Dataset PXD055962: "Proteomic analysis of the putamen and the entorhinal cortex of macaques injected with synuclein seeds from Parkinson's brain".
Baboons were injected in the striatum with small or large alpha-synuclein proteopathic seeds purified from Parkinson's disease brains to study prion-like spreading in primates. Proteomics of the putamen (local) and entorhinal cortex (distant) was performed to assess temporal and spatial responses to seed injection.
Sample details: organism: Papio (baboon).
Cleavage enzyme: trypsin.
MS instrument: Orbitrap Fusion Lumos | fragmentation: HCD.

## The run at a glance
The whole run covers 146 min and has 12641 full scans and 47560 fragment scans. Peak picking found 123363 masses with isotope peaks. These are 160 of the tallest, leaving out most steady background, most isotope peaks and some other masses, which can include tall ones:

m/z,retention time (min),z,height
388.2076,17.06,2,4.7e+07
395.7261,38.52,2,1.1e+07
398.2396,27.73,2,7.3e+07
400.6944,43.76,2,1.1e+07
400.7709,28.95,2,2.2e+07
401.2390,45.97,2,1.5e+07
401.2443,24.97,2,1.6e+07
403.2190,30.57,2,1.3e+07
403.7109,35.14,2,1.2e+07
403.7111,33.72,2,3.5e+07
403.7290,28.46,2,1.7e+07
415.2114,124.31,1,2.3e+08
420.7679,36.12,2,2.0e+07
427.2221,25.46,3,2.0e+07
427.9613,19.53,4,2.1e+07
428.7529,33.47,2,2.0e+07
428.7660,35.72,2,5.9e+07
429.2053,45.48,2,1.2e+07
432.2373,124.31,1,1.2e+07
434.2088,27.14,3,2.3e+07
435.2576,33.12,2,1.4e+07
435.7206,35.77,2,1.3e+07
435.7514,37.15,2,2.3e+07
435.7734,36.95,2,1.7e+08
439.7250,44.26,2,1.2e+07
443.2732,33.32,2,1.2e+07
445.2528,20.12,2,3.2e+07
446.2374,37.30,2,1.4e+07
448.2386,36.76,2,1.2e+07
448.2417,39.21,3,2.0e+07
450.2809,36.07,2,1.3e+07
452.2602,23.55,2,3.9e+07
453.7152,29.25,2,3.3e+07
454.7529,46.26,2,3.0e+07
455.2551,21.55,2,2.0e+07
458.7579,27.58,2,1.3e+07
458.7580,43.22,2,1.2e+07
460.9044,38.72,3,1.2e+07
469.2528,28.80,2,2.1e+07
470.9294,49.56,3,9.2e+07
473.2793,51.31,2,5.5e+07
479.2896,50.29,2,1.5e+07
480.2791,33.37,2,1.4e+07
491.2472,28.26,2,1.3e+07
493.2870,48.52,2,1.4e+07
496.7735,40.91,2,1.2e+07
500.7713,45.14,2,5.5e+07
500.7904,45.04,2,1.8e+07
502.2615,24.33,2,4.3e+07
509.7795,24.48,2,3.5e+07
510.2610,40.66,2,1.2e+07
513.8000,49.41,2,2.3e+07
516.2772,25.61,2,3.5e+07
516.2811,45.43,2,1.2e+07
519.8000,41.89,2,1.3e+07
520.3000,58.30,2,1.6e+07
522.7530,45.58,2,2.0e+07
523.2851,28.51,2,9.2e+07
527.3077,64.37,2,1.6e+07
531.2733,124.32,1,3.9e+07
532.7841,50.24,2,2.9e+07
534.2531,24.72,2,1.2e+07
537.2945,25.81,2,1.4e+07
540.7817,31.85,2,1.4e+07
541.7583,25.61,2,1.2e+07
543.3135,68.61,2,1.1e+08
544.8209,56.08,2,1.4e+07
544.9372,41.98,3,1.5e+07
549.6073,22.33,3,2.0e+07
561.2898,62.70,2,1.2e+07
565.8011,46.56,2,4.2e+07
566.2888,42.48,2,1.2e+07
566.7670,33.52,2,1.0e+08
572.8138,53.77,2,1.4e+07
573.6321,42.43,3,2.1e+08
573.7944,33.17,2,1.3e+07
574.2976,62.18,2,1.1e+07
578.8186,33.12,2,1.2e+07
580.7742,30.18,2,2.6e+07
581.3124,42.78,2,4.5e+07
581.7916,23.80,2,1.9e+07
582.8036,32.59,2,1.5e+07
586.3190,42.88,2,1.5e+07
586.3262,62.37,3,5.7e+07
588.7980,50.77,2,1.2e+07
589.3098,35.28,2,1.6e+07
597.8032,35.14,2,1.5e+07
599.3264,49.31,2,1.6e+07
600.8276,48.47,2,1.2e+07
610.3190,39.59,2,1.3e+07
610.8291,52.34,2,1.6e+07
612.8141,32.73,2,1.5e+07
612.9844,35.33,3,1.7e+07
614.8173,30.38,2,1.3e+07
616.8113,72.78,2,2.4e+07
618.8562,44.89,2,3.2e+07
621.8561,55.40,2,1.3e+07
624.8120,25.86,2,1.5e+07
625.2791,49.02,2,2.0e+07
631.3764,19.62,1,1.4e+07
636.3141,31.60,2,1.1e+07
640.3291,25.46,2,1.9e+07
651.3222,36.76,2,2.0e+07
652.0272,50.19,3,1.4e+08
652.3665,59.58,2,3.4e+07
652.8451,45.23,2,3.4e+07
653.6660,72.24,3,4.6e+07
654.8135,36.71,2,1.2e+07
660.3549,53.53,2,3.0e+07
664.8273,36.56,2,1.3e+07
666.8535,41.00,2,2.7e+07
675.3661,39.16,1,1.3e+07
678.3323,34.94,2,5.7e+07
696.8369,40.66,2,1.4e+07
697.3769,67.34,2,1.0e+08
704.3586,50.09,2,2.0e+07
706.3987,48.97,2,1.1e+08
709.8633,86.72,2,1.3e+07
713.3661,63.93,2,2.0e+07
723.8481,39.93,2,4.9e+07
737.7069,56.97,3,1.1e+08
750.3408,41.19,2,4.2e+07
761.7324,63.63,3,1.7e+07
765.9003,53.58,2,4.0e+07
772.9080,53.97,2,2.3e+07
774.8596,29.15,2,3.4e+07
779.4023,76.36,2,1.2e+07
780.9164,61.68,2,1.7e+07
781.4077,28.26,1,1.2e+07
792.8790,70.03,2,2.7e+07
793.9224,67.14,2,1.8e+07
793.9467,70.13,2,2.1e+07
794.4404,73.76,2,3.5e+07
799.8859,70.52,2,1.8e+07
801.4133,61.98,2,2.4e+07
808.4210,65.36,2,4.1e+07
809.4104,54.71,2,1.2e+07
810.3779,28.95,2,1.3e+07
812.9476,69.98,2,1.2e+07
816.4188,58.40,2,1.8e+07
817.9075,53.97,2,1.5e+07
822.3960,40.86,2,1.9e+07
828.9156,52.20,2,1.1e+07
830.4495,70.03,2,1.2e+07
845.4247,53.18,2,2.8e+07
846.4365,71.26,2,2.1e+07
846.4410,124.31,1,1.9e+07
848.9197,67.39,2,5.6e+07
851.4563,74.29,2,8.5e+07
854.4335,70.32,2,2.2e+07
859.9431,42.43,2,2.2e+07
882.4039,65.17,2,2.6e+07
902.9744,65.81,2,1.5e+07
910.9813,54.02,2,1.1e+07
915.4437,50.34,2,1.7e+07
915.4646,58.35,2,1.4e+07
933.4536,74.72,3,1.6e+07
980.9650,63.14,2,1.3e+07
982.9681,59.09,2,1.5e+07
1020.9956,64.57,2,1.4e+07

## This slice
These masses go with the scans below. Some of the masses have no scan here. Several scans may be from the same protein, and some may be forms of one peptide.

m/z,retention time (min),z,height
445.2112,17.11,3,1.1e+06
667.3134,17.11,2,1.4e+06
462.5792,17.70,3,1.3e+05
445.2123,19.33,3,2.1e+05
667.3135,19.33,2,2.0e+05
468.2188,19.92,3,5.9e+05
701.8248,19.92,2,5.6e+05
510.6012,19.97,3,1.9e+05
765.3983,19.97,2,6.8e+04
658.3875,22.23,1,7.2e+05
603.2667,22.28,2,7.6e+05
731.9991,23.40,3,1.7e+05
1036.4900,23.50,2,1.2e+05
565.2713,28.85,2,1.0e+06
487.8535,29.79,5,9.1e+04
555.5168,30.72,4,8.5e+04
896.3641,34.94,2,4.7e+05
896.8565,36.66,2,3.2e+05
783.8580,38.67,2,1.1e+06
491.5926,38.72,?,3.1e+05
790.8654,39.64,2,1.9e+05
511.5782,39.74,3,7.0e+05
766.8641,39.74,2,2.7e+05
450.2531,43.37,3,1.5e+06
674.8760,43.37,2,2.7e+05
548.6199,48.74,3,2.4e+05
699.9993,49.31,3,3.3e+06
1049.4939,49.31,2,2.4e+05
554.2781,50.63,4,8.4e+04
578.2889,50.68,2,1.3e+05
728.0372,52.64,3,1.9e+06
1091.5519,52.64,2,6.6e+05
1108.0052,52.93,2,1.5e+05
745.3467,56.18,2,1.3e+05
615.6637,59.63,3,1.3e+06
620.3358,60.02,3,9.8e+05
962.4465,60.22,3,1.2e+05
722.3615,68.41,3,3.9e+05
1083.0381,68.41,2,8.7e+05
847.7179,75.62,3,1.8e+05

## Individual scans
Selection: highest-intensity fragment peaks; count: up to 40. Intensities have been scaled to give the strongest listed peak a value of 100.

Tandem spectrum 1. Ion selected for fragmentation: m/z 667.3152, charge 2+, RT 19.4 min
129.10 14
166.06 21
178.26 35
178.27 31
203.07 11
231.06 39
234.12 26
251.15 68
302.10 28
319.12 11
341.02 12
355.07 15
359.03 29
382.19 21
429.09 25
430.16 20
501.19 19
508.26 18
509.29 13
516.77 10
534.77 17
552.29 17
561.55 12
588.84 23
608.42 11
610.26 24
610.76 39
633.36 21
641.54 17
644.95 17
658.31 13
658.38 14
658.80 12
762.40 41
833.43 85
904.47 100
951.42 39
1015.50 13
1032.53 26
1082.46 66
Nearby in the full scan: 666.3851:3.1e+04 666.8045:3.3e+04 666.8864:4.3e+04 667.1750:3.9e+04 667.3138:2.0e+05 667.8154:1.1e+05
Labelled peaks: 633.36: y6 | 762.40: y7 +E | 833.43: y8 +A | 904.47: y9 +A | 1032.53: y10 +Q | 516.77: y10(2+) | 552.29: y11(2+) +A | 231.06: b2 +DD | 302.10: b3 +A | 430.16: b4 +Q | 501.19: b5 +A | 129.10: y1-H2O | 1015.50: y10-NH3 | 508.26: y10-NH3(2+) | 203.07: a2 | 658.31: prec-H2O(2+) | 658.80: prec-NH3(2+)
Top candidate: DDAQAAEAEASKK
Estimated confidence: 99%
Protein: Neuromodulin (GAP43, A0A8I5N5I7, Papio anubis)

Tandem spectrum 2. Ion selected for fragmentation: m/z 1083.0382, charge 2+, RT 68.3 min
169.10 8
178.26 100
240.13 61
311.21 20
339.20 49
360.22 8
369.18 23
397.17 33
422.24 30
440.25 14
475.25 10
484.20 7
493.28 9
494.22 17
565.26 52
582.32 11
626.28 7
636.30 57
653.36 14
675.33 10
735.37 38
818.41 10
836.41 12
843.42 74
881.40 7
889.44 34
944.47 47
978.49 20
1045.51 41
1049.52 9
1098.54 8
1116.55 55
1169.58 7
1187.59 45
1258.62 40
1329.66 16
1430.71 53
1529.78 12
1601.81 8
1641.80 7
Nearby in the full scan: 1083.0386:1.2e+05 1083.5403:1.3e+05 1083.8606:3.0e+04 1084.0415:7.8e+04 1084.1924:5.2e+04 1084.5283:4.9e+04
Labelled peaks: 360.22: y4 | 475.25: y5 +D | 675.33: y7 +AE | 843.42: y9 +PA | 944.47: y10 +T | 1045.51: y11 +T | 1116.55: y12 +A | 1187.59: y13 +A | 1258.62: y14 +A | 1329.66: y15 +A | 1430.71: y16 +T | 1529.78: y17 +V | 397.17: b4 | 494.22: b5 +P | 565.26: b6 +A | 636.30: b7 +A | 735.37: b8 +V | 836.41: b9 +T | 978.49: b11 +AA | 1049.52: b12 +A | 1098.54: y12-H2O | 1169.58: y13-H2O | 818.41: b9-H2O | 889.44: b10-H2O | 369.18: a4 | 169.10: int(PA) | 240.13: int(PAA) | 339.20: int(VPAA) | 440.25: int(PAAVT) | 484.20: int(PAAED)
Top candidate: [-17.0265]-QADVPAAVTAAAATTPAAEDAAAK
Estimated confidence: 99%
Protein: Neuromodulin (GAP43, A0A8I5N5I7, Papio anubis)

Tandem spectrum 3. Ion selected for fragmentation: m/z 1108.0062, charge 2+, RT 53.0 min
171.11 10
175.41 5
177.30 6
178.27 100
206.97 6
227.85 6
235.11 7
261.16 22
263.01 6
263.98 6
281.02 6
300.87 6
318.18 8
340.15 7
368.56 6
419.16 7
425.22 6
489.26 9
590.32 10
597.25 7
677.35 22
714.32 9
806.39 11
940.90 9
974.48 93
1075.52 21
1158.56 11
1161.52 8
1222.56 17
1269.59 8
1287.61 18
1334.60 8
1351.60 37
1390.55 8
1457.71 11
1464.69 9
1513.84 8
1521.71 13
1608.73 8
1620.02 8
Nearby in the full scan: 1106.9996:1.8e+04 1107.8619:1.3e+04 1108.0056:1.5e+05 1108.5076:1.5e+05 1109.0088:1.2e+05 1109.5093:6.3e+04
Labelled peaks: 261.16: y2 +NK | 489.26: y4 +EV | 590.32: y5 +T | 677.35: y6 +S | 806.39: y7 +E | 974.48: y9 +PA | 1075.52: y10 +T | 1222.56: y11 +M[+15.9949] | 1351.60: y12 +E | 1464.69: y13 +I | 1521.71: y14 +G | 1608.73: y15 +S | 171.11: b2 +GL | 318.18: b3 +F | 1158.56: y11-CH4SO | 1287.61: y12-CH4SO | 1457.71: y14-CH4SO | 940.90: y18-NH3(2+) | 235.11: int(FS)
Top candidate: GLFSSDSGIEM[+15.9949]TPAESTEVNK
Estimated confidence: 99%
Protein: Reticulon (RTN1, A0A096NVF6, Papio anubis)

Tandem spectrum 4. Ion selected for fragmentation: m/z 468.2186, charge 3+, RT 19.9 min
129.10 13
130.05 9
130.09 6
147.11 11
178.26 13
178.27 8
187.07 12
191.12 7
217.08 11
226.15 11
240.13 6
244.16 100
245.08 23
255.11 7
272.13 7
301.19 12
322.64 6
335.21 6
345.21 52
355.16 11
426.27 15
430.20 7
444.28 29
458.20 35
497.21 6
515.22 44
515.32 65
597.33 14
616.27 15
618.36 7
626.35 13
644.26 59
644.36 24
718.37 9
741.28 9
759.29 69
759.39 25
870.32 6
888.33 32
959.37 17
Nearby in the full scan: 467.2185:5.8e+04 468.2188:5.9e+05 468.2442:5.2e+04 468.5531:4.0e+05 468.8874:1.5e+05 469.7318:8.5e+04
Labelled peaks: 147.11: y1 +K | 244.16: y2 +P | 345.21: y3 +T | 444.28: y4 +V | 515.32: y5 +A | 644.36: y6 +E | 759.39: y7 +D | 272.13: b2 +DR | 458.20: b4 +GE | 515.22: b5 +G | 644.26: b6 +E | 322.64: b6(2+) | 759.29: b7 +D | 888.33: b8 +E | 959.37: b9 +A | 129.10: y1-H2O | 130.09: y1-NH3 | 226.15: y2-H2O | 426.27: y4-H2O | 626.35: y6-H2O | 255.11: b2-NH3 | 497.21: b5-H2O | 741.28: b7-H2O | 870.32: b8-H2O | 430.20: a4 | 616.27: a6 | 187.07: int(GE) | 217.08: int(ED-CO) | 245.08: int(ED)
Top candidate: DRGEGEDEAVTPK
Estimated confidence: 99%
Protein: Reticulon (RTN1, A0A096NVF6, Papio anubis)

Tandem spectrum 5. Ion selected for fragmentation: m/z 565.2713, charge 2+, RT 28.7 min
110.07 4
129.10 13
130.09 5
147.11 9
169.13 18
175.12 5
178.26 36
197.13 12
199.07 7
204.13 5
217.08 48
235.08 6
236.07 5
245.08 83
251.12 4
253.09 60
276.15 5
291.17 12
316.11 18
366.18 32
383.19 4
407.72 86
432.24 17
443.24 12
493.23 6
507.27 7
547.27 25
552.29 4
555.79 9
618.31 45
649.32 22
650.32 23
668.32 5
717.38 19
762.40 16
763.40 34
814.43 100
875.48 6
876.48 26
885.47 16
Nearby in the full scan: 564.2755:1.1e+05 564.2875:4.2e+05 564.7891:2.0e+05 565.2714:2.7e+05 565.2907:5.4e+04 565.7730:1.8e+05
Labelled peaks: 147.11: y1 +K | 276.15: y2 +E | 432.24: y4 +GV | 547.27: y5 +D | 618.31: y6 +A | 717.38: y7 +V | 814.43: y8 +P | 407.72: y8(2+) | 885.47: y9 +A | 443.24: y9(2+) | 245.08: b2 +DE | 316.11: b3 +A | 129.10: y1-H2O | 130.09: y1-NH3 | 217.08: a2 | 169.13: int(PV-CO) | 197.13: int(PV) | 383.19: int(PVAD)
Top candidate: DEAPVADGVEK
Estimated confidence: 99%
Protein: Neuromodulin (GAP43, A0A8I5N5I7, Papio anubis)
Likely also present: DHLLGVSDSGK [z=2] - 204.13: y2 | 253.09: b2 | 291.17: y3 | 366.18: b3 | 493.23: y5 | 649.32: y7 | 762.40: y8 | 875.48: y9

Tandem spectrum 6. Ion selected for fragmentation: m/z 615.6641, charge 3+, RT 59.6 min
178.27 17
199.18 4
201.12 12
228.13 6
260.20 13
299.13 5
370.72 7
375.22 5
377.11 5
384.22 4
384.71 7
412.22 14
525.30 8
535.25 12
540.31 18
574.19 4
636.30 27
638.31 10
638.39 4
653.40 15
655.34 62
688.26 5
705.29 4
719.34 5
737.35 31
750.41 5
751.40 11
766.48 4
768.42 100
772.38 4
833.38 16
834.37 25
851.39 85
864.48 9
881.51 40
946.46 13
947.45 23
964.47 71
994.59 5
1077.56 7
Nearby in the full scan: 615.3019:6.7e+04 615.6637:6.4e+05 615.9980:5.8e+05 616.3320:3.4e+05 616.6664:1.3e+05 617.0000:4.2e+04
Labelled peaks: 260.20: y2 +LK | 375.22: y3 +D | 535.25: y4 +C[+57.0215] | 636.30: y5 +T | 737.35: y6 +T | 851.39: y7 +N | 964.47: y8 +I | 1077.56: y9 +L | 655.34: b6 | 768.42: b7 +L | 384.71: b7(2+) | 881.51: b8 +L | 994.59: b9 +I | 719.34: y6-H2O | 833.38: y7-H2O | 834.37: y7-NH3 | 946.46: y8-H2O | 947.45: y8-NH3 | 638.31: b6-NH3 | 750.41: b7-H2O | 751.40: b7-NH3 | 864.48: b8-NH3 | 201.12: a2 | 228.13: int(NL) | 299.13: int(PSN) | 377.11: int(TC[+57.0215]D) | 412.22: int(PSNL) | 525.30: int(PSNLL) | 638.39: int(PSNLLI)
Top candidate: DLKPSNLLINTTC[+57.0215]DLK
Estimated confidence: 50%
Other candidates: DLKPSNLLLNTTC[+57.0215]DLK, probability 50%
Protein: Mitogen-activated protein kinase (MAPK1, A0A2I3LQV7, Papio anubis)

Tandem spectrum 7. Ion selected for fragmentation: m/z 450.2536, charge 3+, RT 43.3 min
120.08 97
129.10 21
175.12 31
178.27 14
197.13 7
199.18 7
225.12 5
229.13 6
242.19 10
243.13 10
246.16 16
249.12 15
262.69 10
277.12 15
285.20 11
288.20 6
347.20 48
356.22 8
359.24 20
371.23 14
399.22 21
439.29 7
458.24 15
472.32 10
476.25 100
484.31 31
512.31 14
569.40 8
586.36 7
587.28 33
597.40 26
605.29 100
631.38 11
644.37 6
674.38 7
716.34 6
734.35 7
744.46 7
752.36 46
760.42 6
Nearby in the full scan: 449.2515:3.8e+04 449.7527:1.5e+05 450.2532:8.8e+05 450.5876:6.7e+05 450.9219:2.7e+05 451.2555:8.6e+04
Labelled peaks: 175.12: y1 +R | 246.16: y2 +A | 347.20: y3 +T | 476.25: y4 +E | 605.29: y5 +E | 752.36: y6 +F | 242.19: b2 +LK | 371.23: b3 +E | 484.31: b4 +L | 597.40: b5 +I | 744.46: b6 +F | 229.13: y2-NH3 | 458.24: y4-H2O | 587.28: y5-H2O | 734.35: y6-H2O | 569.40: a5 | 225.12: int(EL-H2O) | 243.13: int(EL) | 249.12: int(FE-CO) | 277.12: int(FE) | 356.22: int(ELI) | 120.08: immonium F
Top candidate: LKELIFEETAR
Estimated confidence: 99%
Protein: Mitogen-activated protein kinase (MAPK1, A0A2I3LQV7, Papio anubis)

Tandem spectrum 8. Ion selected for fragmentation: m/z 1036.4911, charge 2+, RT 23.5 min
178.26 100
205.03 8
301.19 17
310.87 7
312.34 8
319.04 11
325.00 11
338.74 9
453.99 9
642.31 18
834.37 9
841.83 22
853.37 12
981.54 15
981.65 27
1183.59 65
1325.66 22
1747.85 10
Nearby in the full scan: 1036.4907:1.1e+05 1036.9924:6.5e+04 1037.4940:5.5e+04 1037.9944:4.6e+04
Labelled peaks: 301.19: y3 +PGK | 642.31: y6 +PDE | 1183.59: y12 | 1325.66: y14 +AA
Top candidate: GEGTTATEAAPATGSKPDEPGK
Estimated confidence: 60%
Other candidates: something unlisted, probability 40%
Protein: Neuromodulin (GAP43, A0A8I5N5I7, Papio anubis), if the peptide is right

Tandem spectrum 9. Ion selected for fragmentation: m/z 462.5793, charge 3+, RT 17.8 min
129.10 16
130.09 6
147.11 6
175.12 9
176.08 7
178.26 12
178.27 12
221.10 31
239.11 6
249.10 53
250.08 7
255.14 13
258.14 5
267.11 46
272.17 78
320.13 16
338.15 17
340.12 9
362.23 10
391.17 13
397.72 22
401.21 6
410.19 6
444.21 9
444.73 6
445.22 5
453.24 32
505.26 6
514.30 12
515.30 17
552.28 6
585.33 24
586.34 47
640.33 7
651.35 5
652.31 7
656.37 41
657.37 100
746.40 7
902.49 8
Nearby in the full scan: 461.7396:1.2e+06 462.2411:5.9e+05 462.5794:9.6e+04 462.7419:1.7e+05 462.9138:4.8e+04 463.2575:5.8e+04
Labelled peaks: 147.11: y1 +K | 746.40: y7 | 444.21: b4 | 640.33: b6 +PV | 129.10: y1-H2O | 130.09: y1-NH3
Top candidate: KDEAPVADGVEKK
Estimated confidence: 90%
Protein: Neuromodulin (GAP43, A0A8I5N5I7, Papio anubis)
Likely also present: EHAALEPR [z=2] - 175.12: y1 | 267.11: b2 | 272.17: y2 | 338.15: b3 | 401.21: y3 | 514.30: y4 | 585.33: y5 | 656.37: y6

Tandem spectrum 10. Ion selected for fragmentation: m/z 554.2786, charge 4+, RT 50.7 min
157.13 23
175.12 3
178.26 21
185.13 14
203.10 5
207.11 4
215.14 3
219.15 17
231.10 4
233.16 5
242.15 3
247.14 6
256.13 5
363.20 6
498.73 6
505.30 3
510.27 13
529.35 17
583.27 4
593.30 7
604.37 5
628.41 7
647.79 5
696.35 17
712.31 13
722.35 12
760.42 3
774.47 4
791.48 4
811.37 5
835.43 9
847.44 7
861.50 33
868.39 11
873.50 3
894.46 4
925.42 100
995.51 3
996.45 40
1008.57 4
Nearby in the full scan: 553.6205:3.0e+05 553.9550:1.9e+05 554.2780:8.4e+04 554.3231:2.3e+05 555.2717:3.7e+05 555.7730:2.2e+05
Labelled peaks: 175.12: y1 +R | 529.35: y5 | 628.41: y6 +V | 791.48: y7 +Y | 583.27: b10(2+) | 647.79: b11(2+) +E | 712.31: b12(2+) +E
Top candidate: HIDSAHLYNNEEYVGLAIR
Estimated confidence: 90%
Protein: Aldo-keto reductase family 1 member C1 (AKR1C1, A0A2I3LFF3, Papio anubis)
Likely also present: LAGGDWFTSR [z=2] - 185.13: b2 | 242.15: b3 | 363.20: y3 | 510.27: y4 | 696.35: y5 | 811.37: y6 | 868.39: y7 | 925.42: y8 | 996.45: y9

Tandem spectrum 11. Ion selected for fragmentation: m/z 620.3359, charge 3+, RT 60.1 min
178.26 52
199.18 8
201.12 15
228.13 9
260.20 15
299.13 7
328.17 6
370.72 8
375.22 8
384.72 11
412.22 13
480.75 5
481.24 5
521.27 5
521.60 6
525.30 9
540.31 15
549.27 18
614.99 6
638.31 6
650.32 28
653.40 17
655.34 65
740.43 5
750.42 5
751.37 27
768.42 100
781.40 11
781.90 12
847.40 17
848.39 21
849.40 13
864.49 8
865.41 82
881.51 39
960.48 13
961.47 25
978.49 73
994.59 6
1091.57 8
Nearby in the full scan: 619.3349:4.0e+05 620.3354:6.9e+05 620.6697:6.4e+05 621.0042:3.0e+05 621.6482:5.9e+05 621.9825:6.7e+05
Labelled peaks: 260.20: y2 +LK | 375.22: y3 +D | 549.27: y4 +C[+71.0371] | 650.32: y5 +T | 751.37: y6 +T | 865.41: y7 +N | 978.49: y8 +I | 1091.57: y9 +L | 655.34: b6 | 328.17: b6(2+) | 768.42: b7 +L | 384.72: b7(2+) | 881.51: b8 +L | 994.59: b9 +I | 847.40: y7-H2O | 848.39: y7-NH3 | 960.48: y8-H2O | 961.47: y8-NH3 | 480.75: y8-H2O(2+) | 481.24: y8-NH3(2+) | 638.31: b6-NH3 | 750.42: b7-H2O | 864.49: b8-NH3 | 201.12: a2 | 740.43: a7 | 228.13: int(NL) | 299.13: int(PSN) | 412.22: int(PSNL) | 525.30: int(PSNLL)
Top candidate: DLKPSNLLINTTC[+71.0371]DLK
Estimated confidence: 60%
Other candidates: DLKPSNLLLNTTC[+71.0371]DLK, probability 30%
Protein: Mitogen-activated protein kinase (MAPK1, A0A2I3LQV7, Papio anubis)

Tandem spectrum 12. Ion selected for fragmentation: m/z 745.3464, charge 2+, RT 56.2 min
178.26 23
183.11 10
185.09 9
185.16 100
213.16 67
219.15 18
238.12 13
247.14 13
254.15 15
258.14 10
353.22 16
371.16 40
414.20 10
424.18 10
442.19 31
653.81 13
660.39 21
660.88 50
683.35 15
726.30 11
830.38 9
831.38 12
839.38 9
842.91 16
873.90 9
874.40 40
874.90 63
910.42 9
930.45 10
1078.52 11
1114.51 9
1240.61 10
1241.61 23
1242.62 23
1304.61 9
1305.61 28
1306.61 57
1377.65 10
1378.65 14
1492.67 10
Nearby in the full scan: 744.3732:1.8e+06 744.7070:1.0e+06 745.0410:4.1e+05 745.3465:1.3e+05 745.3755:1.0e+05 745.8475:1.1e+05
Labelled peaks: 726.30: y6 | 839.38: y7 +L | 1114.51: y9 +FQ | 247.14: b2 +VF | 219.15: a2
Top candidate: VFEFQLTSEDM[+15.9949]K
Estimated confidence: 90%
Protein: Aldo-keto reductase family 1 member C1 (AKR1C1, A0A2I3LFF3, Papio anubis)

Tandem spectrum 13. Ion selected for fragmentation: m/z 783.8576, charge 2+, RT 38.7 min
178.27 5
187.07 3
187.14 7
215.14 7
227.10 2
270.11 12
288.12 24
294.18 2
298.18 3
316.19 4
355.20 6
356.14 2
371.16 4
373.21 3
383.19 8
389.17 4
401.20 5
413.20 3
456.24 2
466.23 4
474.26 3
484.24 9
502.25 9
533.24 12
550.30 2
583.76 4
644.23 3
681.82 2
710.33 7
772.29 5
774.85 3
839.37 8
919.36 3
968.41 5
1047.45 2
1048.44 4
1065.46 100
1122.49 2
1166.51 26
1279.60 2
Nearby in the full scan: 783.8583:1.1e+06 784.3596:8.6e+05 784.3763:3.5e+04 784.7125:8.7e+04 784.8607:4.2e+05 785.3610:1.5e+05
Labelled peaks: 294.18: y2 +FK | 550.30: y4 +QQ | 710.33: y5 +C[+57.0215] | 839.37: y6 +E | 968.41: y7 +E | 1065.46: y8 +P | 533.24: y8(2+) | 1166.51: y9 +T | 583.76: y9(2+) | 1279.60: y10 +L | 187.07: b2 +AD | 288.12: b3 +T | 401.20: b4 +L | 502.25: b5 +T | 1047.45: y8-H2O | 1048.44: y8-NH3 | 681.82: y11-H2O(2+) | 270.11: b3-H2O | 383.19: b4-H2O | 484.24: b5-H2O | 373.21: a4 | 474.26: a5 | 774.85: prec-H2O(2+) | 187.14: int(TL-CO) | 215.14: int(TL) | 227.10: int(PE) | 298.18: int(TLT-H2O) | 316.19: int(TLT) | 356.14: int(PEE) | 644.23: int(PEEC[+57.0215]Q) | 772.29: int(PEEC[+57.0215]QQ)
Top candidate: ADTLTPEEC[+57.0215]QQFK
Estimated confidence: 99%
Protein: Septin (SEPTIN7, A0A2I3LIJ2, Papio anubis)

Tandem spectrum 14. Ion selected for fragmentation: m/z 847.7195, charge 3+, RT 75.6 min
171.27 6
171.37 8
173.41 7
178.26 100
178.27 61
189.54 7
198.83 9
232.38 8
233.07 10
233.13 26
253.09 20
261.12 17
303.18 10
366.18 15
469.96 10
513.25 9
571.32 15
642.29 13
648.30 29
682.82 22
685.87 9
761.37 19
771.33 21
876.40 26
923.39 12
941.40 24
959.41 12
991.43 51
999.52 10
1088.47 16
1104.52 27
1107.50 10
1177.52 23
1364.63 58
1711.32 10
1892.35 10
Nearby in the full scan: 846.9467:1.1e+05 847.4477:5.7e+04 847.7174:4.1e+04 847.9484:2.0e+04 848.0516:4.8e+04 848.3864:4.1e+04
Labelled peaks: 303.18: y2 +QR | 648.30: y5 +SEE | 761.37: y6 +L | 876.40: y7 +D | 991.43: y8 +D | 1104.52: y9 +I | 1364.63: y11 +PY | 682.82: y11(2+) | 253.09: b2 +DH | 366.18: b3 +L | 513.25: b4 +F | 642.29: b5 +E | 771.33: b6 +E | 959.41: b8 +ST | 1177.52: b10 +FA | 941.40: b8-H2O | 1088.47: b9-H2O | 233.13: int(PY-CO) | 261.12: int(PY)
Top candidate: DHLFEESTFAPYIDDLSEEQR
Estimated confidence: 99%
Protein: Reticulon (RTN1, A0A096NVF6, Papio anubis)

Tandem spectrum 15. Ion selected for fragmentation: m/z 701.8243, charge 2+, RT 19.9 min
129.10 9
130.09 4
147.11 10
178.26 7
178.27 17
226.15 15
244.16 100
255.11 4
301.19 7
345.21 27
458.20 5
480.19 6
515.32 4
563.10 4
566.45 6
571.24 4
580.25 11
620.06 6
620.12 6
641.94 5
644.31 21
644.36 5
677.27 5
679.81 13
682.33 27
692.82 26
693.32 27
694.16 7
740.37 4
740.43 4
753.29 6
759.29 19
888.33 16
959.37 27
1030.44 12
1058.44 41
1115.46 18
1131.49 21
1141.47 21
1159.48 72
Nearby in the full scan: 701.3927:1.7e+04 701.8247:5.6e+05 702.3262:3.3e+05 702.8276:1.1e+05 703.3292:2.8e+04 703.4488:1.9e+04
Same neutral mass as scan 4, at another charge and at about the same time. Recurring here: that scan's b7, b8, b9, y1, y2, y3, y5 and y6.
Labelled peaks: 147.11: y1 +K | 244.16: y2 +P | 345.21: y3 +T | 515.32: y5 +AV | 644.36: y6 +E | 644.31: y12(2+) | 458.20: b4 | 759.29: b7 +GED | 888.33: b8 +E | 959.37: b9 +A | 480.19: b9(2+) | 1058.44: b10 +V | 1159.48: b11 +T | 580.25: b11(2+) | 129.10: y1-H2O | 130.09: y1-NH3 | 226.15: y2-H2O | 255.11: b2-NH3 | 1141.47: b11-H2O | 571.24: b11-H2O(2+) | 1030.44: a10 | 1131.49: a11 | 692.82: prec-H2O(2+) | 693.32: prec-NH3(2+)
Top candidate: DRGEGEDEAVTPK
Estimated confidence: 99%
Protein: Reticulon (RTN1, A0A096NVF6, Papio anubis)

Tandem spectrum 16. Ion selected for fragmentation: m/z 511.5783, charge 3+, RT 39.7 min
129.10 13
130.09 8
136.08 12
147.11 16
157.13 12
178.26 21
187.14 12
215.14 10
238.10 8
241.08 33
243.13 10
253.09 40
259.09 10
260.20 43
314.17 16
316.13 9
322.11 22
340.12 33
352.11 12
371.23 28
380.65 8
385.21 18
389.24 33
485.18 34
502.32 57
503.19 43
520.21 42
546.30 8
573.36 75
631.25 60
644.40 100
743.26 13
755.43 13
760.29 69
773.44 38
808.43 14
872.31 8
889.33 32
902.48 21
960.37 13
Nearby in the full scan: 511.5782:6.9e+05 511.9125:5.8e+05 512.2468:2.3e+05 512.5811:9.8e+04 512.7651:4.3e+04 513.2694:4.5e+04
Labelled peaks: 147.11: y1 +K | 260.20: y2 +L | 389.24: y3 +E | 502.32: y4 +I | 573.36: y5 +A | 644.40: y6 +A | 773.44: y7 +E | 902.48: y8 +E | 253.09: b2 +DH | 340.12: b3 +S | 503.19: b4 +Y | 631.25: b5 +Q | 316.13: b5(2+) | 760.29: b6 +E | 380.65: b6(2+) | 889.33: b7 +E | 960.37: b8 +A | 129.10: y1-H2O | 130.09: y1-NH3 | 371.23: y3-H2O | 755.43: y7-H2O | 322.11: b3-H2O | 485.18: b4-H2O | 743.26: b6-NH3 | 872.31: b7-NH3 | 215.14: int(IE-CO) | 241.08: int(EE-H2O) | 243.13: int(IE) | 259.09: int(EE) | 314.17: int(AIE) | 385.21: int(EAAI) | 136.08: immonium Y
Top candidate: DHSYQEEAAIELK
Estimated confidence: 99%
Protein: Myelin-oligodendrocyte glycoprotein (MOG, A0A2I3NFI8, Papio anubis)

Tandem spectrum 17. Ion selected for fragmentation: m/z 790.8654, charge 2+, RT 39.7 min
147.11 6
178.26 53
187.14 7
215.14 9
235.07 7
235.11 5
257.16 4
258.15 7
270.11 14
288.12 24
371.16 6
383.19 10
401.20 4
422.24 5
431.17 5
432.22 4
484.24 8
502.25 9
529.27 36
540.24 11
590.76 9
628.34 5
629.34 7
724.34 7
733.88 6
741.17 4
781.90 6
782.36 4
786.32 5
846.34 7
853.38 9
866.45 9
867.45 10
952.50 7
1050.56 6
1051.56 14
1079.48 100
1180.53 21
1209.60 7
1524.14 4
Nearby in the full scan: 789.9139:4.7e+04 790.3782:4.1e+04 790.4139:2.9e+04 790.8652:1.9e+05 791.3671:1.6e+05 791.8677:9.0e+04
Compared with scan 13, this peptide measures about 14.02 Da heavier. The peaks in common include scan 13's b3, b4 and b5. Moved by the same mass, divided by the ion's charge: scan 13's y5 to 724.34, y6 to 853.38, y8 to 1079.48, y8(2+) to 540.24, y9 to 1180.53.
Labelled peaks: 147.11: y1 +K | 422.24: y3 +QF | 724.34: y5 +C[+71.0371]Q | 853.38: y6 +E | 1079.48: y8 +PE | 540.24: y8(2+) | 1180.53: y9 +T | 590.76: y9(2+) | 288.12: b3 +ADT | 401.20: b4 +L | 502.25: b5 +T | 270.11: b3-H2O | 383.19: b4-H2O | 484.24: b5-H2O | 782.36: prec-NH3(2+) | 187.14: int(TL-CO) | 215.14: int(TL) | 431.17: int(C[+71.0371]QQ)
Top candidate: ADTLTPEEC[+71.0371]QQFK
Estimated confidence: 70%
Other candidates: something unlisted, probability 30%
Protein: Septin (SEPTIN7, A0A2I3LIJ2, Papio anubis), if the peptide is right

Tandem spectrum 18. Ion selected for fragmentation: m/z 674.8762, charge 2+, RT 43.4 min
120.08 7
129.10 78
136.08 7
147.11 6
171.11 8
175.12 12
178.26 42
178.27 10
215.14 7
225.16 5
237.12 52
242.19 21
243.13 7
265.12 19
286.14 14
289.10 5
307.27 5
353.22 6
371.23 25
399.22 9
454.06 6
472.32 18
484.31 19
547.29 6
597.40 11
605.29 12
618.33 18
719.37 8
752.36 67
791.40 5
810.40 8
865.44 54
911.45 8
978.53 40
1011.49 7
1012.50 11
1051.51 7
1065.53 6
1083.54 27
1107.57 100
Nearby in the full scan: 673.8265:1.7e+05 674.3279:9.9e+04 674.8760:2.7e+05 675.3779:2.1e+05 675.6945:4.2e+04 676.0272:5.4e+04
The same neutral mass as scan 7, in a different charge state and at about the same time. Shared peaks include that scan's b2, b3, b4, b5, y1, y5 and y6.
Labelled peaks: 175.12: y1 +R | 605.29: y5 | 752.36: y6 +F | 865.44: y7 +I | 978.53: y8 +L | 1107.57: y9 +E | 618.33: y10(2+) +K | 242.19: b2 +LK | 371.23: b3 +E | 484.31: b4 +L | 597.40: b5 +I | 225.16: b2-NH3 | 353.22: b3-H2O | 215.14: int(EL-CO) | 243.13: int(EL) | 120.08: immonium F
Top candidate: LKELIFEETAR
Estimated confidence: 99%
Protein: Mitogen-activated protein kinase (MAPK1, A0A2I3LQV7, Papio anubis)

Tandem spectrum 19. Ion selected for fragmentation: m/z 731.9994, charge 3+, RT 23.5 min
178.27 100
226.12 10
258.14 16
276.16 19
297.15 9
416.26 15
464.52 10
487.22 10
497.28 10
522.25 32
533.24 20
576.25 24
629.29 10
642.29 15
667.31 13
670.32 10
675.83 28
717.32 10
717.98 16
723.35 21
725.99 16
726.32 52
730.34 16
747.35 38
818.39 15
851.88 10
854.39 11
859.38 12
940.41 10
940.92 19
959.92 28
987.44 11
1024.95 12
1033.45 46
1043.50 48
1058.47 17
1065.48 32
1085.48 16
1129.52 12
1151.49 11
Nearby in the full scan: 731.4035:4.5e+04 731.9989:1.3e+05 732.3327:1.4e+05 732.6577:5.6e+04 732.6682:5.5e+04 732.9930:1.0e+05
Labelled peaks: none
Top candidate: not identified

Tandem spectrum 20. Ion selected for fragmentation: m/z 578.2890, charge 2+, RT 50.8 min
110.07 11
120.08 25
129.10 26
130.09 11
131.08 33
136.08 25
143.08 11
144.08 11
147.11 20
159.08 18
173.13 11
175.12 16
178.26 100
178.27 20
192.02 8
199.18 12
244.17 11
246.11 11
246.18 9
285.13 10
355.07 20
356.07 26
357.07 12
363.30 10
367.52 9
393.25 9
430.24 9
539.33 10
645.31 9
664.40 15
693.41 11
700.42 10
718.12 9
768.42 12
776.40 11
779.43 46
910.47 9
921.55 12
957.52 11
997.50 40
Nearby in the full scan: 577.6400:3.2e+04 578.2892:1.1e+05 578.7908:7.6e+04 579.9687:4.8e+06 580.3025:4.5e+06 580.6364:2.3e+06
Labelled peaks: 147.11: y1 +K | 246.18: y2 +V | 393.25: y3 +F | 664.40: y6 +SLA | 779.43: y7 +D | 910.47: y8 +M | 997.50: y9 +S | 159.08: b2 +SA | 246.11: b3 +S | 129.10: y1-H2O | 130.09: y1-NH3 | 131.08: a2 | 120.08: immonium F
Top candidate: SASMDSLAFVK
Estimated confidence: 99%
Protein: Carnitine O-acetyltransferase (CRAT, A0A096P0H9, Papio anubis)

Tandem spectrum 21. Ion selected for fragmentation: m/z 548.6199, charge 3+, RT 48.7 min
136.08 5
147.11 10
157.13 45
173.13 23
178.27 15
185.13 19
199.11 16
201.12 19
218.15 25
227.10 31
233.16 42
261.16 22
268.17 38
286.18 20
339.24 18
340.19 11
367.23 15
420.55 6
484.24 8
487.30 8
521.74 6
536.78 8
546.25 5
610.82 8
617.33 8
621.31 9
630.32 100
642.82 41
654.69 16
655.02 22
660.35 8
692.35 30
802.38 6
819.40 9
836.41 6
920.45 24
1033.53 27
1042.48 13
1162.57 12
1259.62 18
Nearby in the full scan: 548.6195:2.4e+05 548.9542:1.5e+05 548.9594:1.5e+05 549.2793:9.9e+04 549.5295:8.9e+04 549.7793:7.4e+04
Labelled peaks: 147.11: y1 +K | 836.41: y7 | 536.78: y9(2+) +HV | 642.82: y11(2+) +PD | 692.35: y12(2+) +V | 261.16: b2 +FL | 819.40: y7-NH3 | 610.82: y11-CH4SO(2+) | 660.35: y12-CH4SO(2+) | 233.16: a2
Top candidate: FLVPDHVNM[+15.9949]SELVK
Estimated confidence: 90%
Protein: a variant or close relative of Microtubule associated protein 1 light chain 3 beta (A0A096NS02, Papio anubis)

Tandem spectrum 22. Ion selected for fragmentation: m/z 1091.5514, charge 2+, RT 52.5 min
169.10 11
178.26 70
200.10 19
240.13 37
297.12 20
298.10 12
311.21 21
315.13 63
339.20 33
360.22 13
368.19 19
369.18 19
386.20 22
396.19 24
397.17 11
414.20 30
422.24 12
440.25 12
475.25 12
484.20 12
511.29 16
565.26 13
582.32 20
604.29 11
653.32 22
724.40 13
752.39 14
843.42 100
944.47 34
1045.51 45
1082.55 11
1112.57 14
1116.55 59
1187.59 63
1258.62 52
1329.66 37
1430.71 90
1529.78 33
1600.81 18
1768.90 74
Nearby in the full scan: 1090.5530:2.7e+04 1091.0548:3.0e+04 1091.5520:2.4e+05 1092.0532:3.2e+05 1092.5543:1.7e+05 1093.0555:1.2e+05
Relative to scan 2, the neutral mass is about 17.03 Da heavier. Shared peaks include that scan's y10, y11, y12, y13, y14, y15, y16 and y17. Moved by the same mass: that scan's b4 to 414.20, b7 to 653.32, b8 to 752.39.
Labelled peaks: 360.22: y4 | 475.25: y5 +D | 604.29: y6 +E | 843.42: y9 +PAA | 944.47: y10 +T | 1045.51: y11 +T | 1116.55: y12 +A | 1187.59: y13 +A | 1258.62: y14 +A | 1329.66: y15 +A | 1430.71: y16 +T | 1529.78: y17 +V | 1600.81: y18 +A | 1768.90: y20 +PA | 200.10: b2 +QA | 315.13: b3 +D | 414.20: b4 +V | 653.32: b7 +PAA | 752.39: b8 +V | 297.12: b3-H2O | 298.10: b3-NH3 | 396.19: b4-H2O | 397.17: b4-NH3 | 565.26: b6-NH3 | 386.20: a4 | 724.40: a8 | 1082.55: prec-H2O(2+) | 169.10: int(PA) | 240.13: int(PAA) | 339.20: int(VPAA) | 369.18: int(PAAE) | 440.25: int(PAAVT) | 484.20: int(PAAED) | 511.29: int(PAAVTA)
Top candidate: QADVPAAVTAAAATTPAAEDAAAK
Estimated confidence: 99%
Protein: Neuromodulin (GAP43, A0A8I5N5I7, Papio anubis)

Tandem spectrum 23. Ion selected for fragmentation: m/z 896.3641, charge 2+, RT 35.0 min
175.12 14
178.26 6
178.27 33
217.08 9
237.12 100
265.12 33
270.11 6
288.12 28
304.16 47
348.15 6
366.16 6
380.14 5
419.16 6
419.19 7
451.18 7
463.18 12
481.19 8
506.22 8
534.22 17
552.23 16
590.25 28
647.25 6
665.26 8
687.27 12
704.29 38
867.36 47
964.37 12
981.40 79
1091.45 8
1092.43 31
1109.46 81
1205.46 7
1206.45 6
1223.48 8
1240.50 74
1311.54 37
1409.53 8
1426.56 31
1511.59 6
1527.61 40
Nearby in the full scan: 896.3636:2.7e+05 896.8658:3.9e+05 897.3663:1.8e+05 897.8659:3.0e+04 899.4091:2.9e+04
Labelled peaks: 175.12: y1 +R | 304.16: y2 +E | 419.19: y3 +D | 590.25: y5 +GN | 704.29: y6 +N | 867.36: y7 +Y | 981.40: y8 +N | 1109.46: y9 +Q | 1240.50: y10 +M | 1311.54: y11 +A | 1426.56: y12 +D | 1527.61: y13 +T | 265.12: b2 +TY | 366.16: b3 +T | 481.19: b4 +D | 552.23: b5 +A | 687.27: y6-NH3 | 964.37: y8-NH3 | 1091.45: y9-H2O | 1092.43: y9-NH3 | 1223.48: y10-NH3 | 1409.53: y12-NH3 | 348.15: b3-H2O | 463.18: b4-H2O | 534.22: b5-H2O | 665.26: b6-H2O | 237.12: a2 | 217.08: int(TD) | 270.11: int(TDA-H2O) | 288.12: int(TDA) | 380.14: int(YTD) | 419.16: int(TDAM) | 451.18: int(YTDA)
Top candidate: TYTDAMQNYNGNDER
Estimated confidence: 99%
Protein: Tetraspanin-7 (TSPAN7, A0A2I3LCB5, Papio anubis)

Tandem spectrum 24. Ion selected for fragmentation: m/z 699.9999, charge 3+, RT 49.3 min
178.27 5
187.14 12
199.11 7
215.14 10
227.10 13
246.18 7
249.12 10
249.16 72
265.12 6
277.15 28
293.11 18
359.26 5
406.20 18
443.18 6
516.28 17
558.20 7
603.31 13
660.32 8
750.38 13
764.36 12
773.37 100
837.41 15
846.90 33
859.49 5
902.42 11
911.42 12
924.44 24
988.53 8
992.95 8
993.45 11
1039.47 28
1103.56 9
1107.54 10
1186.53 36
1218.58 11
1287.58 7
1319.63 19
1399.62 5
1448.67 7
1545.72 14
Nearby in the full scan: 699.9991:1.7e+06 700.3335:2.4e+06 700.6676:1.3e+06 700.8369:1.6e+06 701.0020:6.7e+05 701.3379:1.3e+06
Labelled peaks: 246.18: y2 +VK | 359.26: y3 +L | 859.49: y7 | 988.53: y8 +E | 1103.56: y9 +D | 1218.58: y10 +D | 1319.63: y11 +T | 660.32: y11(2+) | 1448.67: y12 +E | 1545.72: y13 +P | 773.37: y13(2+) | 846.90: y14(2+) +F | 911.42: y15(2+) +E | 992.95: y16(2+) +Y | 277.15: b2 +IY | 406.20: b3 +E | 764.36: y13-H2O(2+) | 902.42: y15-H2O(2+) | 249.16: a2 | 199.11: int(PE-CO) | 227.10: int(PE) | 265.12: int(YE-CO) | 293.11: int(YE) | 443.18: int(PETD) | 558.20: int(PETDD) | 993.45: y16(2+) iso1
Top candidate: IYEFPETDDEEENKLVK
Estimated confidence: 99%
Protein: Septin (SEPTIN7, A0A2I3LIJ2, Papio anubis)
Likely also present: LTFDSSFSPNTGK [z=2] - 215.14: b2 | 516.28: y5 | 603.31: y6 | 750.38: y7 | 837.41: y8 | 924.44: y9 | 1039.47: y10 | 1186.53: y11 | 1287.58: y12

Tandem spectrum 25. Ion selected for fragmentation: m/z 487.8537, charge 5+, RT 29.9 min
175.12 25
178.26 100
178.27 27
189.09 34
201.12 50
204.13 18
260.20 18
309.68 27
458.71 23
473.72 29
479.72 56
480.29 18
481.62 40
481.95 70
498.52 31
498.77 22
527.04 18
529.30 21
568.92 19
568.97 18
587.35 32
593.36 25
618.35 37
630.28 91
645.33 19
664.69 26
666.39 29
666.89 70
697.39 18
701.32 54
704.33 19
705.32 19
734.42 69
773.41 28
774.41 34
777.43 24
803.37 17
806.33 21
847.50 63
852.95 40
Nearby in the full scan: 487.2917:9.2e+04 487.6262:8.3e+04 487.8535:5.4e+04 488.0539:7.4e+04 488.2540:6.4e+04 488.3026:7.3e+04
Labelled peaks: 204.13: y2 +GK | 529.30: y5 +PVE | 697.39: y7 +PA | 852.95: y16(2+) | 568.97: y16(3+) | 189.09: a2
Top candidate: DTDISAKPEGVREPDKPAPVEGK
Estimated confidence: 60%
Other candidates: something unlisted, probability 40%
Protein: Reticulon (RTN1, A0A096NVF6, Papio anubis), if the peptide is right

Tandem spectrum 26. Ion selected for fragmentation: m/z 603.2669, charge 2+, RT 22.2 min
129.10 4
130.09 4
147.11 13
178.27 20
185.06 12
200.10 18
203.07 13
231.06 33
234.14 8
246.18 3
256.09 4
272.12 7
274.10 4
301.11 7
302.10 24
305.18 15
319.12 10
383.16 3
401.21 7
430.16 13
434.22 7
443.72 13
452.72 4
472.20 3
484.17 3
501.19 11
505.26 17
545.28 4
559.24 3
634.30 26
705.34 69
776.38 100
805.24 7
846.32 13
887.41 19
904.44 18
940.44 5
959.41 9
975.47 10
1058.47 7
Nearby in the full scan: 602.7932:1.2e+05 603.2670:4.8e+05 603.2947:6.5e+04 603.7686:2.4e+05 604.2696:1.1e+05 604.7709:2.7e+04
Against scan 1, this peptide measures about 128.10 Da lighter. Shared peaks include scan 1's b2, b3, b4 and b5. Shifted by that mass: that scan's y6 to 505.26 (y5 here), y7 to 634.30 (y6 here), y8 to 705.34 (y7 here), y9 to 776.38 (y8 here), y10 to 904.44 (y9 here).
Labelled peaks: 147.11: y1 +K | 234.14: y2 +S | 305.18: y3 +A | 434.22: y4 +E | 505.26: y5 +A | 634.30: y6 +E | 705.34: y7 +A | 776.38: y8 +A | 904.44: y9 +Q | 452.72: y9(2+) | 975.47: y10 +A | 231.06: b2 +DD | 302.10: b3 +A | 430.16: b4 +Q | 501.19: b5 +A | 129.10: y1-H2O | 130.09: y1-NH3 | 887.41: y9-NH3 | 443.72: y9-H2O(2+) | 484.17: b5-NH3 | 203.07: a2 | 274.10: a3 | 200.10: int(AQ) | 272.12: int(AAE)
Top candidate: DDAQAAEAEASK
Estimated confidence: 99%
Protein: Neuromodulin (GAP43, A0A8I5N5I7, Papio anubis)

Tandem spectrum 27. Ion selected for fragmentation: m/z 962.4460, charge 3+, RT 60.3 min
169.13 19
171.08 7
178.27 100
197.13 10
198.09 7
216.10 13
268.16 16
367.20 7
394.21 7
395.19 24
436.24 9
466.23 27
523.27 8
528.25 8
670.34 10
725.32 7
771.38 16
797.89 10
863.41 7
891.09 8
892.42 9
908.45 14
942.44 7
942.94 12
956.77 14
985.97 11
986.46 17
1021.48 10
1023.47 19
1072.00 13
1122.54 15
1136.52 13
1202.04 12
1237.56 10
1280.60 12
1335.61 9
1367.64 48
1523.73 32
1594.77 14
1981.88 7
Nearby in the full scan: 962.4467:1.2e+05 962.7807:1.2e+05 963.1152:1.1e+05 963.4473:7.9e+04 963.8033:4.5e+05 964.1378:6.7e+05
Labelled peaks: 436.24: y4 | 523.27: y5 +S | 670.34: y6 +F | 771.38: y7 +T | 908.45: y8 +H | 1023.47: y9 +D | 1122.54: y10 +V | 1280.60: y12 +SA | 1367.64: y13 +S | 1523.73: y15 +GV | 1594.77: y16 +A | 797.89: y16(2+) | 863.41: y17(2+) +M | 942.44: y19(2+) +TG | 985.97: y20(2+) +S | 1021.48: y21(2+) +A | 1072.00: y22(2+) +T | 1136.52: y23(2+) +E | 1202.04: y24(2+) +M | 1237.56: y25(2+) +A | 1335.61: y27(2+) +PV | 216.10: b2 +QS | 198.09: b2-H2O | 394.21: b4-H2O | 395.19: b4-NH3 | 466.23: b5-NH3 | 725.32: b7-H2O | 956.77: prec-NH3(3+) | 169.13: int(PV-CO) | 197.13: int(PV) | 268.16: int(PVA) | 528.25: int(PVAME) | 942.94: y19(2+) iso1 | 986.46: y20(2+) iso1
Top candidate: QSPVAMETASTGMAGVSSAVDHTFSTTSK
Estimated confidence: 99%
Protein: Reticulon (RTN1, A0A096NVF6, Papio anubis)

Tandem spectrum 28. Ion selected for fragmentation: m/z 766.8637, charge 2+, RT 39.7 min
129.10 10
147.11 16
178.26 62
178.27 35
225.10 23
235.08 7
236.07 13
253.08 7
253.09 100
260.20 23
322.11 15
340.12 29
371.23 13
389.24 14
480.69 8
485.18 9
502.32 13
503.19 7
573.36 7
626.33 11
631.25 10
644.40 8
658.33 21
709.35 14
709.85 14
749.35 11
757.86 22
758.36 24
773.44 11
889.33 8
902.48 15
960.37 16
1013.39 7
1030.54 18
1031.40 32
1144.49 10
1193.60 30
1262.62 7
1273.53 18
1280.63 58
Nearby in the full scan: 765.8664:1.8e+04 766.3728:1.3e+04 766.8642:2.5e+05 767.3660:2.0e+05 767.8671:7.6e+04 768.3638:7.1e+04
The same neutral mass as scan 16, in a different charge state and at about the same time. Recurring here: scan 16's y1, y2, y3, y4, y5, y6, y7 and y8.
Labelled peaks: 147.11: y1 +K | 260.20: y2 +L | 389.24: y3 +E | 502.32: y4 +I | 573.36: y5 +A | 644.40: y6 +A | 773.44: y7 +E | 902.48: y8 +E | 1030.54: y9 +Q | 1193.60: y10 +Y | 1280.63: y11 +S | 709.35: y12(2+) +H | 253.09: b2 +DH | 340.12: b3 +S | 503.19: b4 +Y | 631.25: b5 +Q | 889.33: b7 +EE | 960.37: b8 +A | 480.69: b8(2+) | 1031.40: b9 +A | 1144.49: b10 +I | 1273.53: b11 +E | 129.10: y1-H2O | 371.23: y3-H2O | 1262.62: y11-H2O | 235.08: b2-H2O | 322.11: b3-H2O | 485.18: b4-H2O | 1013.39: b9-H2O | 225.10: a2 | 757.86: prec-H2O(2+) | 709.85: y12(2+) iso1 | 758.36: prec-H2O(2+) iso1
Top candidate: DHSYQEEAAIELK
Estimated confidence: 99%
Protein: Myelin-oligodendrocyte glycoprotein (MOG, A0A2I3NFI8, Papio anubis)

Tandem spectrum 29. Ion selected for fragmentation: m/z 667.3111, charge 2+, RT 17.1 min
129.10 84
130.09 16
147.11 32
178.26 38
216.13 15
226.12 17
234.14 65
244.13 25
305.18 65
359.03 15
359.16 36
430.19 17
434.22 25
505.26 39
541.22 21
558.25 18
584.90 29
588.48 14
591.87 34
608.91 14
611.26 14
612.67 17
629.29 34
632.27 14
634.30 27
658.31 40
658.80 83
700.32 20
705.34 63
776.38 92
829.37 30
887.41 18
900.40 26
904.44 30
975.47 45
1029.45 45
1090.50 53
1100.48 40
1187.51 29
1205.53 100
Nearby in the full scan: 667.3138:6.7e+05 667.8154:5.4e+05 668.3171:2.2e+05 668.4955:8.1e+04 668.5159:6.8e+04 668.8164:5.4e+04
Compared with scan 26, this peptide measures about 128.09 Da heavier. Shared peaks include scan 26's y3, y4, y5, y6, y7, y8, y9 and y10. Shifted by that mass: scan 26's b2 to 359.16 (b3 here), b3 to 430.19 (b4 here), b4 to 558.25 (b5 here), b5 to 629.29 (b6 here).
Labelled peaks: 147.11: y1 +K | 234.14: y2 +S | 305.18: y3 +A | 434.22: y4 +E | 505.26: y5 +A | 634.30: y6 +E | 705.34: y7 +A | 776.38: y8 +A | 904.44: y9 +Q | 975.47: y10 +A | 1090.50: y11 +D | 1205.53: y12 +D | 244.13: b2 +KD | 359.16: b3 +D | 430.19: b4 +A | 558.25: b5 +Q | 629.29: b6 +A | 700.32: b7 +A | 829.37: b8 +E | 900.40: b9 +A | 1029.45: b10 +E | 1100.48: b11 +A | 1187.51: b12 +S | 129.10: y1-H2O | 130.09: y1-NH3 | 887.41: y9-NH3 | 226.12: b2-H2O | 541.22: b5-NH3 | 216.13: a2 | 658.31: prec-H2O(2+) | 658.80: prec-NH3(2+)
Top candidate: KDDAQAAEAEASK
Estimated confidence: 99%
Protein: Neuromodulin (GAP43, A0A8I5N5I7, Papio anubis)

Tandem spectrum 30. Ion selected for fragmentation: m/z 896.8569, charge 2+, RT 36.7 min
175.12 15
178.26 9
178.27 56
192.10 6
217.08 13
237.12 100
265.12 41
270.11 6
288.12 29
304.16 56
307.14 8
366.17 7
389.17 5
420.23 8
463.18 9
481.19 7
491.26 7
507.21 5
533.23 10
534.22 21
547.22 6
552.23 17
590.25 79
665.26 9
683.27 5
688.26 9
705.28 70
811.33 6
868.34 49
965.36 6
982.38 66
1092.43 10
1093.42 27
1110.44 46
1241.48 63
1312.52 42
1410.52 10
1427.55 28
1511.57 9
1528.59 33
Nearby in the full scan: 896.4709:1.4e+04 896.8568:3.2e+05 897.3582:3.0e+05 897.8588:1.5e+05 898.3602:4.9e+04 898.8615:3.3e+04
Relative to scan 23, the neutral mass is about 0.99 Da heavier. Shared peaks include scan 23's b2, b3, b4, b5, y1, y2 and y5. Shifted by that mass: scan 23's y6 to 705.28, y7 to 868.34, y8 to 982.38, y9 to 1110.44, y10 to 1241.48.
Labelled peaks: 175.12: y1 +R | 304.16: y2 +E | 533.23: y4 +ND | 590.25: y5 +G | 705.28: y6 +N[+0.9840] | 868.34: y7 +Y | 982.38: y8 +N | 1110.44: y9 +Q | 1241.48: y10 +M | 1312.52: y11 +A | 1427.55: y12 +D | 1528.59: y13 +T | 265.12: b2 +TY | 366.17: b3 +T | 481.19: b4 +D | 552.23: b5 +A | 683.27: b6 +M | 811.33: b7 +Q | 965.36: y8-NH3 | 1092.43: y9-H2O | 1093.42: y9-NH3 | 547.22: y9-NH3(2+) | 1410.52: y12-NH3 | 1511.57: y13-NH3 | 463.18: b4-H2O | 534.22: b5-H2O | 665.26: b6-H2O | 237.12: a2 | 217.08: int(TD) | 270.11: int(TDA-H2O) | 288.12: int(TDA)
Top candidate: TYTDAMQNYN[+0.9840]GNDER
Estimated confidence: 99%
Protein: Tetraspanin-7 (TSPAN7, A0A2I3LCB5, Papio anubis)

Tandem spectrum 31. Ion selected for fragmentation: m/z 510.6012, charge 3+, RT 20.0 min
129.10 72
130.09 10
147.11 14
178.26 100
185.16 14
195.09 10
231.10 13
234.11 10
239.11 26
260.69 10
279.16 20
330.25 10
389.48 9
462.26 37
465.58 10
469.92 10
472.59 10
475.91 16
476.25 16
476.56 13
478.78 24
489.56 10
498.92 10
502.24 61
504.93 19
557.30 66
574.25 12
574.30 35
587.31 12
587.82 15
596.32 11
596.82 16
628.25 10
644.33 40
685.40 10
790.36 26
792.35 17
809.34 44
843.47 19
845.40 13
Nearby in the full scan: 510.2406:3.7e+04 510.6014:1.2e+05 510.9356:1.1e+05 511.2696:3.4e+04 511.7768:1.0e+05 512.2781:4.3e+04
Labelled peaks: 557.30: y5 | 279.16: y5(2+) | 685.40: y6 +K | 843.47: y8 +SA | 478.78: y9(2+) +I | 644.33: y12(2+) +DTD | 472.59: y13(3+) +K | 574.25: b5 | 845.40: b8 +ISA | 504.93: prec-NH3(3+)
Top candidate: NKDTDISAKPEGVR
Estimated confidence: 90%
Protein: Reticulon (RTN1, A0A096NVF6, Papio anubis)

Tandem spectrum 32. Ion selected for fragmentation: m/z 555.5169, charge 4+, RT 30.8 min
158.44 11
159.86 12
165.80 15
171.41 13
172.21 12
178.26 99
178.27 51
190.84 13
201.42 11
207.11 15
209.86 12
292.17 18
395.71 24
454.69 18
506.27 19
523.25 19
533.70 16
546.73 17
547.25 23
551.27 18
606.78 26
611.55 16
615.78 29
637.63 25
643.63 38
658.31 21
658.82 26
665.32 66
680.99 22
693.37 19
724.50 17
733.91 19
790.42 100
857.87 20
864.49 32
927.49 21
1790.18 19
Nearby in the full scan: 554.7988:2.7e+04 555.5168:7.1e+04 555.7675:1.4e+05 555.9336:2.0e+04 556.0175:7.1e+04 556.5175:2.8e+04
Labelled peaks: 693.37: y5 | 790.42: y6 +P | 395.71: y6(2+) | 927.49: y7 +H | 551.27: y8(2+) +C[+71.0371] | 615.78: y9(2+) +E | 665.32: y10(2+) +V | 292.17: b2 +YK | 606.78: y9-H2O(2+) | 857.87: y13-NH3(2+)
Top candidate: YKPVC[+57.0215]NQVEC[+71.0371]HPYLNQR
Estimated confidence: 40%
Other candidates: something unlisted, probability 60%
Protein: Aldo-keto reductase family 1 member C1 (AKR1C1, A0A2I3LFF3, Papio anubis), if the peptide is right

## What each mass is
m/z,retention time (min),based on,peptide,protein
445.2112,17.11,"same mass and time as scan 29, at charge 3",KDDAQAAEAEASK,GAP43
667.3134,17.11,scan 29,KDDAQAAEAEASK,GAP43
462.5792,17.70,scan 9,KDEAPVADGVEKK,GAP43
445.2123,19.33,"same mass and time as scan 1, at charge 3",DDAQAAEAEASKK,GAP43
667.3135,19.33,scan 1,DDAQAAEAEASKK,GAP43
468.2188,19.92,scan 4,DRGEGEDEAVTPK,RTN1
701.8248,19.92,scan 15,DRGEGEDEAVTPK,RTN1
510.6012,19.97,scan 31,NKDTDISAKPEGVR,RTN1
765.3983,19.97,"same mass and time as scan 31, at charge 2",NKDTDISAKPEGVR,RTN1
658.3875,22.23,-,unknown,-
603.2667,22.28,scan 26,DDAQAAEAEASK,GAP43
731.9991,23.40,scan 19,unknown,-
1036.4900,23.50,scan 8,GEGTTATEAAPATGSKPDEPGK (uncertain),"GAP43, if the peptide is right"
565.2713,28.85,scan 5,DEAPVADGVEK,GAP43
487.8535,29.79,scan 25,DTDISAKPEGVREPDKPAPVEGK (uncertain),"RTN1, if the peptide is right"
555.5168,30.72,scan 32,YKPVC[+57.0215]NQVEC[+71.0371]HPYLNQR (only a guess),"AKR1C1, if the peptide is right"
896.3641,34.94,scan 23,TYTDAMQNYNGNDER,TSPAN7
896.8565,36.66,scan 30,TYTDAMQNYN[+0.9840]GNDER,TSPAN7
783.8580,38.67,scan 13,ADTLTPEEC[+57.0215]QQFK,SEPTIN7
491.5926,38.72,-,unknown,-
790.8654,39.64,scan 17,ADTLTPEEC[+71.0371]QQFK (uncertain),"SEPTIN7, if the peptide is right"
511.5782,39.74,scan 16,DHSYQEEAAIELK,MOG
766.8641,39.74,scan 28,DHSYQEEAAIELK,MOG
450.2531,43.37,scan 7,LKELIFEETAR,MAPK1
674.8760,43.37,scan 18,LKELIFEETAR,MAPK1
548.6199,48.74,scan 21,FLVPDHVNM[+15.9949]SELVK,a variant or close relative of Microtubule associated protein 1 light chain 3 beta (A0A096NS02)
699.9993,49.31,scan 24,IYEFPETDDEEENKLVK,SEPTIN7
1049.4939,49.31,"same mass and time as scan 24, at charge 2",IYEFPETDDEEENKLVK,SEPTIN7
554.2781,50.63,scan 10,HIDSAHLYNNEEYVGLAIR,AKR1C1
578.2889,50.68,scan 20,SASMDSLAFVK,CRAT
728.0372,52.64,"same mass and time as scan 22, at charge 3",QADVPAAVTAAAATTPAAEDAAAK,GAP43
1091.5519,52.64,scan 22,QADVPAAVTAAAATTPAAEDAAAK,GAP43
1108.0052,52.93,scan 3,GLFSSDSGIEM[+15.9949]TPAESTEVNK,RTN1
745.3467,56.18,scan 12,VFEFQLTSEDM[+15.9949]K,AKR1C1
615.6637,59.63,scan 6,DLKPSNLLINTTC[+57.0215]DLK (I or L uncertain),MAPK1
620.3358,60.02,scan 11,DLKPSNLLINTTC[+71.0371]DLK (I or L uncertain),MAPK1
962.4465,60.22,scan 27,QSPVAMETASTGMAGVSSAVDHTFSTTSK,RTN1
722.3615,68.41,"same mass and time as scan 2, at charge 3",[-17.0265]-QADVPAAVTAAAATTPAAEDAAAK,GAP43
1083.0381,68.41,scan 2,[-17.0265]-QADVPAAVTAAAATTPAAEDAAAK,GAP43
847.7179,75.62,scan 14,DHLFEESTFAPYIDDLSEEQR,RTN1

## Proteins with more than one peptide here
- Scans 1, 2, 5, 9, 22, 26 and 29: 6 peptides of Neuromodulin (GAP43, A0A8I5N5I7, Papio anubis). These scans cover residues 91-116 and 202-225 of its 273 residues. Scan 8 may belong here too.
- Scans 3, 4, 14, 15, 27 and 31: 5 peptides of Reticulon (RTN1, A0A096NVF6, Papio anubis). These scans cover residues 24-36, 70-98, 160-180, 224-237 and 252-272 of its 776 residues. Scan 25 may belong here too.
- Scans 6, 7, 11 and 18: 2 peptides of Mitogen-activated protein kinase (MAPK1, A0A2I3LQV7, Papio anubis). These scans cover residues 149-164 and 343-353 of its 360 residues.
- Scans 10 and 12: 2 peptides of Aldo-keto reductase family 1 member C1 (AKR1C1, A0A2I3LFF3, Papio anubis). These scans cover residues 48-66 and 283-294 of its 380 residues. Scan 32 may belong here too.
- Scans 13 and 24: 2 peptides of Septin (SEPTIN7, A0A2I3LIJ2, Papio anubis). These scans cover residues 187-199 and 213-229 of its 428 residues. Scan 17 may belong here too.